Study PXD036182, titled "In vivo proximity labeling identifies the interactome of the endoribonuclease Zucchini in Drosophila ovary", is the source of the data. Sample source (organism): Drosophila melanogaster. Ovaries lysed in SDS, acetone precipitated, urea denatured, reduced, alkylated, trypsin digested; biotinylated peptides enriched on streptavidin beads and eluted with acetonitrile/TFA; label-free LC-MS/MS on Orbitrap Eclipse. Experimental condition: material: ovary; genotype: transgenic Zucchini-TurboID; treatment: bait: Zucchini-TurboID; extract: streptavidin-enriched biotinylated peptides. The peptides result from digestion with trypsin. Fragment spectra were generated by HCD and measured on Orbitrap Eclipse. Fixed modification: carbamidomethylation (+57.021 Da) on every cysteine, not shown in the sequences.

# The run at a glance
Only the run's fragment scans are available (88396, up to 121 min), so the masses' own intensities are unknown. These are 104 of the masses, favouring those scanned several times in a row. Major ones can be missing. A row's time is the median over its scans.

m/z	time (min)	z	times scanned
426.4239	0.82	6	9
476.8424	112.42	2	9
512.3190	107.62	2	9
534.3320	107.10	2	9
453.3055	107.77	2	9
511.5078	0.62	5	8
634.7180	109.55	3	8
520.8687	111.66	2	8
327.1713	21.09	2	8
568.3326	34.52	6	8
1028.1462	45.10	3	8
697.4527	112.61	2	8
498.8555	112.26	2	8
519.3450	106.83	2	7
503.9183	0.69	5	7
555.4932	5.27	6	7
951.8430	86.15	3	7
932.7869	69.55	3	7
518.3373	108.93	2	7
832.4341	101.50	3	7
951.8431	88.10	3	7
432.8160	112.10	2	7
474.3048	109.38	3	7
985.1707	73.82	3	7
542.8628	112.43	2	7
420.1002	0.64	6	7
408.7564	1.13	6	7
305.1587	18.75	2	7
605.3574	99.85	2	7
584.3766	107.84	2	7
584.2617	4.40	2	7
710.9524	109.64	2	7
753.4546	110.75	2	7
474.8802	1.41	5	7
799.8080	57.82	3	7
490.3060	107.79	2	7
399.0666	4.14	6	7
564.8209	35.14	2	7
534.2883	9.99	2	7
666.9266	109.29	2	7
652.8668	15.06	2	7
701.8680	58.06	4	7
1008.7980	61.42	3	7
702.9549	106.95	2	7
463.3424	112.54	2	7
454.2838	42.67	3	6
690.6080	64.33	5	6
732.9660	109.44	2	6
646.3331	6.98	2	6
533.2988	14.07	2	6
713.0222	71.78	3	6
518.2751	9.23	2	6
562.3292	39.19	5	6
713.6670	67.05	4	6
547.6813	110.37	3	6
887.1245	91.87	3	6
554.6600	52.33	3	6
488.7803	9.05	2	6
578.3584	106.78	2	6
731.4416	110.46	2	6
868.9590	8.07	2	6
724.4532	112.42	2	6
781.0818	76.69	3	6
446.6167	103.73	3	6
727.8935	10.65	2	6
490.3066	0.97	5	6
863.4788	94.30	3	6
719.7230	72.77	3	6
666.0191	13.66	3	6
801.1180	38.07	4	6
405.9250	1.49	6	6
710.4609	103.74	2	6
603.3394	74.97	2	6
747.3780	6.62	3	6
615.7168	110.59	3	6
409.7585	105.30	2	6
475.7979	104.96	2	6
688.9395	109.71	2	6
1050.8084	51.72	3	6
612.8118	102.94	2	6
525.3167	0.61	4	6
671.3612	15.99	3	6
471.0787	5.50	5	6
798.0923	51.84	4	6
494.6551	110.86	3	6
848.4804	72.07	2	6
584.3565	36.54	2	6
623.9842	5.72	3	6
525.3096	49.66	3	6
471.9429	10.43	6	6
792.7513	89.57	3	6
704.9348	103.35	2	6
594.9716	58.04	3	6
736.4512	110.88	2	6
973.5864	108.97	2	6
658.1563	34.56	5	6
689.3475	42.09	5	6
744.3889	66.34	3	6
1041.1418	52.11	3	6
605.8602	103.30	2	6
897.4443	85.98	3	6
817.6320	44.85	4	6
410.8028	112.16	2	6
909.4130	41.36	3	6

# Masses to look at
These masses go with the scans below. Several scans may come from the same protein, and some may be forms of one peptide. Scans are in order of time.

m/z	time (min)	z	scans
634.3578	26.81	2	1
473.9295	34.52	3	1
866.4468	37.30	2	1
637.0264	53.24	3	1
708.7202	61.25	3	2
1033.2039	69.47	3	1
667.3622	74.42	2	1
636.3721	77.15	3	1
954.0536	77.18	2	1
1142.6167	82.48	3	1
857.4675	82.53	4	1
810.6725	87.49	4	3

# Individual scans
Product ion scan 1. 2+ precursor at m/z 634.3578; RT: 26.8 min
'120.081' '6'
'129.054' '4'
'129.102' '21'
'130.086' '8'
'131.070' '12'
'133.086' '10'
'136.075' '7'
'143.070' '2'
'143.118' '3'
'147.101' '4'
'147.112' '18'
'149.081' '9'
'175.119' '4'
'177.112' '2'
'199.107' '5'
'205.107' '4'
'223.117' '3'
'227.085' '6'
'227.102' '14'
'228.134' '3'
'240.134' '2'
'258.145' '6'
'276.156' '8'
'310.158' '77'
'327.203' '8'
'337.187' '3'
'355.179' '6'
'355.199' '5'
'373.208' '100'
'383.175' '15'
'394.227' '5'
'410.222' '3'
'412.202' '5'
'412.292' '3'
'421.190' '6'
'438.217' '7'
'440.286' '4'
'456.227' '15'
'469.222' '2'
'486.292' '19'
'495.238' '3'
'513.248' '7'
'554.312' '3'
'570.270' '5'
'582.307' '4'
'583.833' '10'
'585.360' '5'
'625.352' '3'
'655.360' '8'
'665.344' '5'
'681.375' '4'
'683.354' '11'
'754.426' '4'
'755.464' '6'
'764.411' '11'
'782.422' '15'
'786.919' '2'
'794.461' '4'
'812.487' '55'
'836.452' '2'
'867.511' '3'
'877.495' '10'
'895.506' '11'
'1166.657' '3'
Putative peptide: TK[Biotin]GGIVLPEK
Reliability: 90%
Peaks accounted for:
147.112 → y1
276.156 → y2
373.208 → y3
486.292 → y4
585.360 → y5
755.464 → y7
812.487 → y8
1166.657 → y9
583.833 → y9^2
456.227 → b2
513.248 → b3
570.270 → b4
683.354 → b5
782.422 → b6
895.506 → b7
129.102 → y1-H2O
130.086 → y1-NH3
258.145 → y2-H2O
355.199 → y3-H2O
438.217 → b2-H2O
495.238 → b3-H2O
665.344 → b5-H2O
764.411 → b6-H2O
877.495 → b7-H2O
655.360 → a5
754.426 → a6
867.511 → a7
625.352 → precursor-H2O^2
199.107 → int PE-CO
227.102 → int PE
228.134 → int GGI
327.203 → int GGIV
412.202 → int K[Biotin]G
469.222 → int K[Biotin]GG
582.307 → int K[Biotin]GGI

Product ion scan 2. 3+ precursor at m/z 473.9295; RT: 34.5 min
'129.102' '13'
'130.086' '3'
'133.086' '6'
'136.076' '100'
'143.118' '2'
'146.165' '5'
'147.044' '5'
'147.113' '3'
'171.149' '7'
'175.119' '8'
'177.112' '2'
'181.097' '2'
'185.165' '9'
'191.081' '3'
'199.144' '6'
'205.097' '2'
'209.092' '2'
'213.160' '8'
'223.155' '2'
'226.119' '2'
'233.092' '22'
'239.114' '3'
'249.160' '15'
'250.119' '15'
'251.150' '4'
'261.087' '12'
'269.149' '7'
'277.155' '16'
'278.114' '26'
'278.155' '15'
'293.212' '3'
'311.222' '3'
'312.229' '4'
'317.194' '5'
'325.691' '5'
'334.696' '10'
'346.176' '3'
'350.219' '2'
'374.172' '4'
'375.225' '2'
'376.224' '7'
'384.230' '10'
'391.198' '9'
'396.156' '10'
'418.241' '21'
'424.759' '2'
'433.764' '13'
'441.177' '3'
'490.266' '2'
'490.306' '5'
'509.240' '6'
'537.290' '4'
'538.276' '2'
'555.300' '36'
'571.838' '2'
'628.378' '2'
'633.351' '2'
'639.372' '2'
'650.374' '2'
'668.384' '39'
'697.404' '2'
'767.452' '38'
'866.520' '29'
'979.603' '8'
Putative peptide: YNYLVVLHTAAR
Reliability: 99%
Peaks accounted for:
175.119 → y1
317.194 → y3
418.241 → y4
555.300 → y5
278.155 → y5^2
668.384 → y6
334.696 → y6^2
767.452 → y7
384.230 → y7^2
866.520 → y8
433.764 → y8^2
979.603 → y9
490.306 → y9^2
571.838 → y10^2
278.114 → b2
441.177 → b3
537.290 → y5-H2O
538.276 → y5-NH3
269.149 → y5-H2O^2
650.374 → y6-H2O
325.691 → y6-H2O^2
375.225 → y7-H2O^2
424.759 → y8-H2O^2
261.087 → b2-NH3
250.119 → a2
171.149 → int VV-CO
185.165 → int LV-CO
199.144 → int VV
213.160 → int LV
223.155 → int LH-CO
239.114 → int HT
249.160 → int YL-CO
251.150 → int LH
277.155 → int YL
312.229 → int LVV
350.219 → int VLH
376.224 → int YLV
391.198 → int NYL
490.266 → int NYLV
136.076 → Imm-Y

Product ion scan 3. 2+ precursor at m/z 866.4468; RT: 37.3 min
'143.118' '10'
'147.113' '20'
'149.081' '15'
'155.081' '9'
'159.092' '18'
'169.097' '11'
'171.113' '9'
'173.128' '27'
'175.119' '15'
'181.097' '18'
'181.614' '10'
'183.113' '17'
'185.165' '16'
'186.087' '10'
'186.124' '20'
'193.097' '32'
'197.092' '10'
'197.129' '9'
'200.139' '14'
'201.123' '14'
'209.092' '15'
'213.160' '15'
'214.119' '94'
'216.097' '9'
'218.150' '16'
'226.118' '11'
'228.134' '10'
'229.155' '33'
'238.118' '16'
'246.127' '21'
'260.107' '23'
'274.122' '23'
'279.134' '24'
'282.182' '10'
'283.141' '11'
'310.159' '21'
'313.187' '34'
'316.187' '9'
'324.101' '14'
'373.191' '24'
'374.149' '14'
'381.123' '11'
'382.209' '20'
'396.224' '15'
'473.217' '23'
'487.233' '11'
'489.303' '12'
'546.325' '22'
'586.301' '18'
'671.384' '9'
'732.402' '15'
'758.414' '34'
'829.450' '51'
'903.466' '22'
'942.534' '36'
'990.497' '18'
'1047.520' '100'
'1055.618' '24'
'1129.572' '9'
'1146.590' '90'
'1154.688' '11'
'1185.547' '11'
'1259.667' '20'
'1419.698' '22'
Putative peptide: VNVCIVGSGNWGSAIAK
Reliability: 99%
Peaks accounted for:
147.113 → y1
218.150 → y2
489.303 → y5
546.325 → y6
732.402 → y7
903.466 → y9
990.497 → y10
1047.520 → y11
1146.590 → y12
1259.667 → y13
1419.698 → y14
214.119 → b2
313.187 → b3
473.217 → b4
586.301 → b5
200.139 → y2-H2O
201.123 → y2-NH3
1129.572 → y12-NH3
197.092 → b2-NH3
186.124 → a2
185.165 → int IV-CO
213.160 → int IV
216.097 → int GSA
246.127 → int CI-CO
260.107 → int VC
274.122 → int CI
373.191 → int VCI
374.149 → int NVC
487.233 → int NVCI
159.092 → Imm-W

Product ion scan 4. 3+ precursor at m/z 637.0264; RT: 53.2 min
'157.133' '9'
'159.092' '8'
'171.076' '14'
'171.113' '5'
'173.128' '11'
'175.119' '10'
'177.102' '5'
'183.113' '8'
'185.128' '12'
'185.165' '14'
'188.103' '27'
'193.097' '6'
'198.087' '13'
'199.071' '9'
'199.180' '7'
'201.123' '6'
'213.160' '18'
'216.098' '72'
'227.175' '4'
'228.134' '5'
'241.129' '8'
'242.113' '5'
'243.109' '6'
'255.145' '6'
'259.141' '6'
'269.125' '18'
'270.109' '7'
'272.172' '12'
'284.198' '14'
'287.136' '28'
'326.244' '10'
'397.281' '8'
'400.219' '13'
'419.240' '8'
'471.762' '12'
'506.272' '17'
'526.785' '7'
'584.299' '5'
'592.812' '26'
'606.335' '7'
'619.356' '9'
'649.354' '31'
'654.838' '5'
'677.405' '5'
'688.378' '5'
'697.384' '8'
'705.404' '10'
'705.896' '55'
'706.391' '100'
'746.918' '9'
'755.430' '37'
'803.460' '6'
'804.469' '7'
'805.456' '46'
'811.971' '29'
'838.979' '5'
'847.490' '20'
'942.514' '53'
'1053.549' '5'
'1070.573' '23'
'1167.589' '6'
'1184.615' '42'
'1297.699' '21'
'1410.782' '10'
Putative peptide: NTALVLLNQHVSLSFPR
Reliability: 99%
Peaks accounted for:
175.119 → y1
272.172 → y2
419.240 → y3
506.272 → y4
619.356 → y5
706.391 → y6
805.456 → y7
942.514 → y8
471.762 → y8^2
1070.573 → y9
1184.615 → y10
592.812 → y10^2
1297.699 → y11
649.354 → y11^2
1410.782 → y12
705.896 → y12^2
755.430 → y13^2
811.971 → y14^2
847.490 → y15^2
216.098 → b2
287.136 → b3
400.219 → b4
255.145 → y2-NH3
688.378 → y6-H2O
1053.549 → y9-NH3
526.785 → y9-H2O^2
1167.589 → y10-NH3
584.299 → y10-NH3^2
697.384 → y12-NH3^2
746.918 → y13-NH3^2
803.460 → y14-NH3^2
838.979 → y15-NH3^2
198.087 → b2-H2O
199.071 → b2-NH3
269.125 → b3-H2O
270.109 → b3-NH3
188.103 → a2
259.141 → a3
157.133 → int AL-CO
173.128 → int SL-CO
183.113 → int SL-H2O
185.128 → int AL
185.165 → int LV-CO
199.180 → int LL-CO
201.123 → int SL
213.160 → int LV
227.175 → int LL
228.134 → int LN
243.109 → int NQ
284.198 → int ALV
326.244 → int LVL
397.281 → int ALVL

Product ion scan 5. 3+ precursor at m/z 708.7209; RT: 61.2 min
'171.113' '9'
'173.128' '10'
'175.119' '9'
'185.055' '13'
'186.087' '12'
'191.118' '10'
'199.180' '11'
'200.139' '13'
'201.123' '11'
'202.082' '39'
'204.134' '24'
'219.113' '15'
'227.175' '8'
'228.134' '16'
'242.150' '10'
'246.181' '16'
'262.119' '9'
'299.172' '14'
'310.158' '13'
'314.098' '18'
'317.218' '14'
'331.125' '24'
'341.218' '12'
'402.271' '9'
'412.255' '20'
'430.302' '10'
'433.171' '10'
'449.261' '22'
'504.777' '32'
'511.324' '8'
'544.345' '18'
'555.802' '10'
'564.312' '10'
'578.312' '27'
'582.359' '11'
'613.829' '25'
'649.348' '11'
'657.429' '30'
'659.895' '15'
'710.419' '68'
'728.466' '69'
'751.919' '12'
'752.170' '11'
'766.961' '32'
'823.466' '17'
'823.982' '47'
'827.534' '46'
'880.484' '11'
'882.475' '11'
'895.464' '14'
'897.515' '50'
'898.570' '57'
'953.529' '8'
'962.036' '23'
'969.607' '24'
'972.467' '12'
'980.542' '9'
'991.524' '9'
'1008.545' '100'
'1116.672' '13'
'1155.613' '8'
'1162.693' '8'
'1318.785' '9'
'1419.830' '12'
Putative peptide: SNEFNITGVTYRLVQGVVK
Reliability: 99%
Peaks accounted for:
246.181 → y2
173.128 → y3^2
402.271 → y4
1162.693 → y10
1318.785 → y12
659.895 → y12^2
1419.830 → y13
710.419 → y13^2
766.961 → y14^2
823.982 → y15^2
897.515 → y16^2
962.036 → y17^2
202.082 → b2
331.125 → b3
953.529 → y17-NH3^2
185.055 → b2-NH3
314.098 → b3-NH3
341.218 → int LVQ

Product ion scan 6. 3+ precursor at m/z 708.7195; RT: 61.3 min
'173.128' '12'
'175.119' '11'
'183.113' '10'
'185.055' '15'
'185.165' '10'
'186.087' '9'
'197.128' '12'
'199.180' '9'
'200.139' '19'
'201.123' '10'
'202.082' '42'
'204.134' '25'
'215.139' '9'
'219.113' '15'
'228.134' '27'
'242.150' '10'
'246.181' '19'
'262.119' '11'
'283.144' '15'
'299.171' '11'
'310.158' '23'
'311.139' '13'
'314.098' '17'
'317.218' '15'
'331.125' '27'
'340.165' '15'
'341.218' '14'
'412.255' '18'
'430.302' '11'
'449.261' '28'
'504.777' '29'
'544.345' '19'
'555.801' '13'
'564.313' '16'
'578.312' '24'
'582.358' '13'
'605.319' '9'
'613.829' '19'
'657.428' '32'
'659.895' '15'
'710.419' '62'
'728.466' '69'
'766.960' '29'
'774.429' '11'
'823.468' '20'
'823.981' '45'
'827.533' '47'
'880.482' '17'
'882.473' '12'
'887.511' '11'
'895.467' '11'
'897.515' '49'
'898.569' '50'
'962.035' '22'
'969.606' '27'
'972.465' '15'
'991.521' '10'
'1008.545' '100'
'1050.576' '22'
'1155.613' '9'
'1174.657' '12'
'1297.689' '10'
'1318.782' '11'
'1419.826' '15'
Same precursor as scan 5 and at about the same time. The peaks in common include that scan's y12, y12^2, y13, y13^2, y14^2, y15^2, y16^2 and y17^2.
Putative peptide: SNEFNITGVTYRLVQGVVK
Reliability: 99%
Peaks accounted for:
246.181 → y2
173.128 → y3^2
1318.782 → y12
659.895 → y12^2
1419.826 → y13
710.419 → y13^2
766.960 → y14^2
823.981 → y15^2
897.515 → y16^2
962.035 → y17^2
202.082 → b2
331.125 → b3
185.055 → b2-NH3
314.098 → b3-NH3
341.218 → int LVQ

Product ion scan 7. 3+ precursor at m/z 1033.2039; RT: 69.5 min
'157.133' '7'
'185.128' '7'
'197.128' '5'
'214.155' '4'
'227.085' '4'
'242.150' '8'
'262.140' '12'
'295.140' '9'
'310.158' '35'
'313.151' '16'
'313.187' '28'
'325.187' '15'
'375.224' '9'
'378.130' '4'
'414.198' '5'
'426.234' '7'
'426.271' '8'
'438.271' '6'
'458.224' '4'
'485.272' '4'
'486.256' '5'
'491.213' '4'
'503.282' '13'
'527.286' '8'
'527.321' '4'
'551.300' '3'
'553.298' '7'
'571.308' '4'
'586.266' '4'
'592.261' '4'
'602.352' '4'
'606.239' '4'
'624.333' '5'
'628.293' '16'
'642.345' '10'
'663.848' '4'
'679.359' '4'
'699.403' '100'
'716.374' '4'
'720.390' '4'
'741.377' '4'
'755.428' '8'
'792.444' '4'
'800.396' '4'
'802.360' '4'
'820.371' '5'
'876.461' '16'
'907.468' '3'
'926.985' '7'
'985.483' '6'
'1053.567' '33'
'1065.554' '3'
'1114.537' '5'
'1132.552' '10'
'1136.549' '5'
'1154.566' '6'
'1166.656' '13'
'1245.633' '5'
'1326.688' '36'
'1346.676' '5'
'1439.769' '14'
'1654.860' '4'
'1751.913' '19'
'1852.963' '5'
Putative peptide: ALQLTDIDDFITPSQICIK[Biotin]PVQIDK
Reliability: 90%
Peaks accounted for:
262.140 → y2
375.224 → y3
503.282 → y4
602.352 → y5
699.403 → y6
1053.567 → y7
527.286 → y7^2
1166.656 → y8
1326.688 → y9
663.848 → y9^2
1439.769 → y10
720.390 → y10^2
1654.860 → y12
1751.913 → y13
876.461 → y13^2
1852.963 → y14
926.985 → y14^2
185.128 → b2
313.187 → b3
426.271 → b4
527.321 → b5
642.345 → b6
755.428 → b7
985.483 → b9
1132.552 → b10
1245.633 → b11
1346.676 → b12
485.272 → y4-H2O
486.256 → y4-NH3
624.333 → b6-H2O
1114.537 → b10-H2O
157.133 → a2
197.128 → int PV
214.155 → int LQ-CO
242.150 → int LQ
295.140 → int PSQ-H2O
313.151 → int PSQ
325.187 → int PVQ
378.130 → int DDF
414.198 → int TPSQ
426.234 → int PSQI
438.271 → int PVQI
458.224 → int QLTD
491.213 → int IDDF
551.300 → int K[Biotin]PV
553.298 → int PVQID
586.266 → int PSQIC
628.293 → int CIK[Biotin]
679.359 → int K[Biotin]PVQ
741.377 → int ICIK[Biotin]

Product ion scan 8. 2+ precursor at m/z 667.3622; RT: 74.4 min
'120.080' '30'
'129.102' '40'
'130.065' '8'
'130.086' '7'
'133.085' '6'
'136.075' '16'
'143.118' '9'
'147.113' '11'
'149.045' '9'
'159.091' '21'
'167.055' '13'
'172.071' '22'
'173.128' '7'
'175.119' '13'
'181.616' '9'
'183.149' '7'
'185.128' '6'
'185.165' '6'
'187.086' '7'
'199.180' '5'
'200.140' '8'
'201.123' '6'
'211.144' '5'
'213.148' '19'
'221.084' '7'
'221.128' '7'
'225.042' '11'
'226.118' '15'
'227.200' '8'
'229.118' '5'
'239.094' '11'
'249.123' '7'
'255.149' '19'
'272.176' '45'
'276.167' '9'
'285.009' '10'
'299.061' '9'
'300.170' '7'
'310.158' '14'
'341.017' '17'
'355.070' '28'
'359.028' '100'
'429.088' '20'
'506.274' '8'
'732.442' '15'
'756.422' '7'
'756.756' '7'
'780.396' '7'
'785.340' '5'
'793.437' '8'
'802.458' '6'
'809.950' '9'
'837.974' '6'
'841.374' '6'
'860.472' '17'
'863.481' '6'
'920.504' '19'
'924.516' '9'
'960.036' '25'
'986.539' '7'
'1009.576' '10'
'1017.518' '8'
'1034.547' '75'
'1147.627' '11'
Putative peptide: WINGMLLSMLR
Reliability: 98%
Peaks accounted for:
175.119 → y1
506.274 → y4
732.442 → y6
863.481 → y7
920.504 → y8
1034.547 → y9
1147.627 → y10
300.170 → b2
1017.518 → y9-NH3
272.176 → a2
159.091 → Imm-W

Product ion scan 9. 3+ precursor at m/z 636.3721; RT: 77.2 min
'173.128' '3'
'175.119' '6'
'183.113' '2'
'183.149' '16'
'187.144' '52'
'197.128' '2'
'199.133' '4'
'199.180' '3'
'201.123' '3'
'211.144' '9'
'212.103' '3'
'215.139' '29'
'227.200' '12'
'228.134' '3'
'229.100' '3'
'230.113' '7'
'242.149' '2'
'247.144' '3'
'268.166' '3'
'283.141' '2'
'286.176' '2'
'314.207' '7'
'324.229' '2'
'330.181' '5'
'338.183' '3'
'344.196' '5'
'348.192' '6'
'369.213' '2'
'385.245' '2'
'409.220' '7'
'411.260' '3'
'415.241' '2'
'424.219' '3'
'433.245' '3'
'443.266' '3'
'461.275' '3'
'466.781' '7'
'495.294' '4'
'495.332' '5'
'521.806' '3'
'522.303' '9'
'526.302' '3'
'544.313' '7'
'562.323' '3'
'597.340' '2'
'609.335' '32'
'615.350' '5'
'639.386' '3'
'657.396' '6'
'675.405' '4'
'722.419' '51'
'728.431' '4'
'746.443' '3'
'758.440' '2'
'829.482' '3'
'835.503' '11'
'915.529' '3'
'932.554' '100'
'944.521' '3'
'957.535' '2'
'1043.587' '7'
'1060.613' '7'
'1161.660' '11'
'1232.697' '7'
Putative peptide: TIVFTLATQPILSLAYR
Reliability: 99%
Peaks accounted for:
175.119 → y1
338.183 → y2
409.220 → y3
522.303 → y4
609.335 → y5
722.419 → y6
835.503 → y7
932.554 → y8
466.781 → y8^2
1060.613 → y9
1161.660 → y10
1232.697 → y11
215.139 → b2
314.207 → b3
461.275 → b4
562.323 → b5
675.405 → b6
746.443 → b7
915.529 → y8-NH3
1043.587 → y9-NH3
521.806 → y9-H2O^2
197.128 → b2-H2O
443.266 → b4-H2O
544.313 → b5-H2O
657.396 → b6-H2O
728.431 → b7-H2O
829.482 → b8-H2O
957.535 → b9-H2O
187.144 → a2
173.128 → int LS-CO
183.113 → int LS-H2O
183.149 → int PI-CO
201.123 → int LS
211.144 → int PI
212.103 → int TQ-H2O
230.113 → int TQ
247.144 → int VF
268.166 → int TLA-H2O
286.176 → int TLA
324.229 → int PIL
330.181 → int VFT-H2O
348.192 → int VFT
385.245 → int LSLA
411.260 → int PILS
433.245 → int FTLA

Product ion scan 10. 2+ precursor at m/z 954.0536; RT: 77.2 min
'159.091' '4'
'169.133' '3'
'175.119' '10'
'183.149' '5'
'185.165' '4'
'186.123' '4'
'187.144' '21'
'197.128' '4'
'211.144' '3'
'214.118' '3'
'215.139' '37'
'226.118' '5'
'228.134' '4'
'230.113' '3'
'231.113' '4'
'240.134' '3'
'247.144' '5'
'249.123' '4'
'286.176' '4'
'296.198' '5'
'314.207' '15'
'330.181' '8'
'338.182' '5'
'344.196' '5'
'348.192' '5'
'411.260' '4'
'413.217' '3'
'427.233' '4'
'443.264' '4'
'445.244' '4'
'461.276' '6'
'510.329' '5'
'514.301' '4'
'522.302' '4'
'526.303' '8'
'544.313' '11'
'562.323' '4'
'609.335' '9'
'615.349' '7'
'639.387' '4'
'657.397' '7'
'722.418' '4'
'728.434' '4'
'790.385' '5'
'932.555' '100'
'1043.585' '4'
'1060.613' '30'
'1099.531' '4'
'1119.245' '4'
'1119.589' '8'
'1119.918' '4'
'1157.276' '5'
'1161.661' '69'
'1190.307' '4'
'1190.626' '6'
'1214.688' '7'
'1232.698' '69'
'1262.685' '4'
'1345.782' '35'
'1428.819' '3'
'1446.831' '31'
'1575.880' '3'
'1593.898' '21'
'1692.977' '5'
Same neutral mass as scan 9, in a different charge state and at about the same time. Shared peaks include that scan's y2, y4, y5, y6, y8, y9, y10 and y11.
Putative peptide: TIVFTLATQPILSLAYR
Reliability: 99%
Peaks accounted for:
175.119 → y1
338.182 → y2
522.302 → y4
609.335 → y5
722.418 → y6
932.555 → y8
1060.613 → y9
1161.661 → y10
1232.698 → y11
1345.782 → y12
1446.831 → y13
1593.898 → y14
1692.977 → y15
215.139 → b2
314.207 → b3
461.276 → b4
562.323 → b5
1043.585 → y9-NH3
1214.688 → y11-H2O
1428.819 → y13-H2O
1575.880 → y14-H2O
197.128 → b2-H2O
296.198 → b3-H2O
443.264 → b4-H2O
544.313 → b5-H2O
657.397 → b6-H2O
728.434 → b7-H2O
187.144 → a2
183.149 → int PI-CO
211.144 → int PI
226.118 → int QP
230.113 → int TQ
231.113 → int FT-H2O
247.144 → int VF
249.123 → int FT
286.176 → int TLA
330.181 → int VFT-H2O
348.192 → int VFT
411.260 → int PILS

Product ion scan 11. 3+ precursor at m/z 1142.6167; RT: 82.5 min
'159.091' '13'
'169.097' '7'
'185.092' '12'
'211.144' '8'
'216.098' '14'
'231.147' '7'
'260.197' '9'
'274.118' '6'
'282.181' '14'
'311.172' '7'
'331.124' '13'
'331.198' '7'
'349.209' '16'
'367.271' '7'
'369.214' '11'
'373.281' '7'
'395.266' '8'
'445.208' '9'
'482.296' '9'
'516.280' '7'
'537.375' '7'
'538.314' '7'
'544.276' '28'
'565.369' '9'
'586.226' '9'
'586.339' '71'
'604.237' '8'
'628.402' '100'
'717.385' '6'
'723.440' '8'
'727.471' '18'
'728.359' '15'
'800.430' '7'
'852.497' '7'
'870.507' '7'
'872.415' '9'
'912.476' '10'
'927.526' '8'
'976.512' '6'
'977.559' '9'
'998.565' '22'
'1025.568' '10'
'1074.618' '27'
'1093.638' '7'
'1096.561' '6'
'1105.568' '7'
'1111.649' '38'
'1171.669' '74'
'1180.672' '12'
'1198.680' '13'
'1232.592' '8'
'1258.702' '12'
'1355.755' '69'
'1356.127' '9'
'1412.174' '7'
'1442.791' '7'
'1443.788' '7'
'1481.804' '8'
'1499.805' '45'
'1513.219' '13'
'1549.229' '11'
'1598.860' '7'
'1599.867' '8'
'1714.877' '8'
Putative peptide: APLIGLGTFGAISWNTDLVGSPSPPSYVPSALLK
Reliability: 99%
Peaks accounted for:
260.197 → y2
373.281 → y3
628.402 → y6
727.471 → y7
977.559 → y9
1074.618 → y10
1171.669 → y11
586.339 → y11^2
1258.702 → y12
1355.755 → y13
1442.791 → y14
1499.805 → y15
169.097 → b2
282.181 → b3
395.266 → b4
565.369 → b6
723.440 → b8
870.507 → b9
927.526 → b10
998.565 → b11
1111.649 → b12
1198.680 → b13
1714.877 → b17
1105.568 → y21-H2O^2
852.497 → b9-H2O
1093.638 → b12-H2O
1180.672 → b13-H2O
367.271 → a4
537.375 → a6
185.092 → int SP
211.144 → int PL
216.098 → int NT
274.118 → int SW
331.124 → int NTD
369.214 → int PSAL
445.208 → int PPSY
482.296 → int PSALL
544.276 → int PPSYV
159.091 → Imm-W
1443.788 → y14 M+1

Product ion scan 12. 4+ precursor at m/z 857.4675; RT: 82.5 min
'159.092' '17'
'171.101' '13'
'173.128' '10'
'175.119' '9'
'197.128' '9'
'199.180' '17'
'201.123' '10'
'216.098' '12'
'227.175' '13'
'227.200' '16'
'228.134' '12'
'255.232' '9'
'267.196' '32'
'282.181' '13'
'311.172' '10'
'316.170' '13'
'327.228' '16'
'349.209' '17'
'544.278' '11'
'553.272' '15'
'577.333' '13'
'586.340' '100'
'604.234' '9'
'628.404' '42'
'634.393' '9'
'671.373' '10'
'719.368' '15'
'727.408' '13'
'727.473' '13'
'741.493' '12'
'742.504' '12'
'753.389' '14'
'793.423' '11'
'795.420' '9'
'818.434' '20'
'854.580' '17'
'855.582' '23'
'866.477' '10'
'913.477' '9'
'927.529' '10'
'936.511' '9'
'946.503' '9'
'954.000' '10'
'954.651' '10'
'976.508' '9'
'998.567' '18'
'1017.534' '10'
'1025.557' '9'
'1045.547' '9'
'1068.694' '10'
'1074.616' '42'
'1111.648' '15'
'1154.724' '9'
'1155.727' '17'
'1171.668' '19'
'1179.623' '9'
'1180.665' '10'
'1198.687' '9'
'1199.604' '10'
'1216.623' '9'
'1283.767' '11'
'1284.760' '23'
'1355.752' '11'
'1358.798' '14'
Putative peptide: APLIGLGTFGAISWNTDLVGSPSPPSYVPSALLK at M+1
Reliability: 90%
Peaks accounted for:
628.404 → y6
727.473 → y7
1074.616 → y10
1171.668 → y11
586.340 → y11^2
1355.752 → y13
282.181 → b3
927.529 → b10
998.567 → b11
1111.648 → b12
1198.687 → b13
577.333 → y11-H2O^2
1180.665 → b13-H2O
228.134 → int GLG
544.278 → int PPSYV
159.092 → Imm-W

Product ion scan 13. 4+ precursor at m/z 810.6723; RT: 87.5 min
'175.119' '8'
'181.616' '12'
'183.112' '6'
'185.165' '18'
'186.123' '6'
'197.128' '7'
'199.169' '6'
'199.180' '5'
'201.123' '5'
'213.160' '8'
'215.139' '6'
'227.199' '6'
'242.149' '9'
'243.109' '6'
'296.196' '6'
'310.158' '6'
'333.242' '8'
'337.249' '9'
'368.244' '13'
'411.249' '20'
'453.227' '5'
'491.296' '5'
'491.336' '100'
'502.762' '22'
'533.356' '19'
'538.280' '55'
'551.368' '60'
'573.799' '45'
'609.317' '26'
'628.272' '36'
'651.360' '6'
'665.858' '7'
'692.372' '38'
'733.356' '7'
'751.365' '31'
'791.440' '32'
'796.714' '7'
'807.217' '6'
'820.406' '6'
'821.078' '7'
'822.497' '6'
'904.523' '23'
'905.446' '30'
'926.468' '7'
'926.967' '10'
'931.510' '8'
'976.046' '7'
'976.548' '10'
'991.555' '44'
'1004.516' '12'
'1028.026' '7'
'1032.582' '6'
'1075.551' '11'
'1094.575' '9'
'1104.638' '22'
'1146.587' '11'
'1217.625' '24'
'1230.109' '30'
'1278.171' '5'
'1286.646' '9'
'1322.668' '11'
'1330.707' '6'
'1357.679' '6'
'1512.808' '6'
Putative peptide: IVGANAAALPEFEERVTMFVYEELIDGKK
Reliability: 60%
Peaks accounted for:
931.510 → y8
1094.575 → y9
1230.109 → y20^2
820.406 → y20^3
1286.646 → y21^2
1357.679 → y23^2
905.446 → y23^3
213.160 → b2
1146.587 → b21-NH3^2
185.165 → a2

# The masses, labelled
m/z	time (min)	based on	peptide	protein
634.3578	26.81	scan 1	TK[Biotin]GGIVLPEK	10 kDa heat shock protein, mitochondrial (Q9VU35)
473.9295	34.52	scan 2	YNYLVVLHTAAR	Ugt302C1
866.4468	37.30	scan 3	VNVCIVGSGNWGSAIAK	Gpdh1
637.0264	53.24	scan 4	NTALVLLNQHVSLSFPR	Ugt302C1
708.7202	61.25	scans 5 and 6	SNEFNITGVTYRLVQGVVK	Uba3
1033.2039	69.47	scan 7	ALQLTDIDDFITPSQICIK[Biotin]PVQIDK	CG17683
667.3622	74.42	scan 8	WINGMLLSMLR	Uba3
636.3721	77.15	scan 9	TIVFTLATQPILSLAYR	CG17683
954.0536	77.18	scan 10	TIVFTLATQPILSLAYR	CG17683
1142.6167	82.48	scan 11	APLIGLGTFGAISWNTDLVGSPSPPSYVPSALLK	Ugt302C1
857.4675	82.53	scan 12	APLIGLGTFGAISWNTDLVGSPSPPSYVPSALLK at M+1	Ugt302C1
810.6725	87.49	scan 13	IVGANAAALPEFEERVTMFVYEELIDGKK (uncertain)	Gpdh1, if the peptide is right

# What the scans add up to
- Scans 2, 4, 11 and 12: 3 peptides of GM04645p (Ugt302C1, Q9VGT3). These scans cover residues 25-36, 154-187 and 240-256 of its 528 residues.
- Scans 5, 6 and 8: 2 peptides of Nedd8-activating enzyme E1 catalytic subunit (Uba3, Q9V6U8). These scans cover residues 153-163 and 267-285 of its 450 residues.
- Scans 7, 9 and 10: 2 peptides of Probable cytosolic Fe-S cluster assembly factor CG17683 (CG17683, Q8SYS7). These scans cover residues 7-31 and 112-128 of its 477 residues.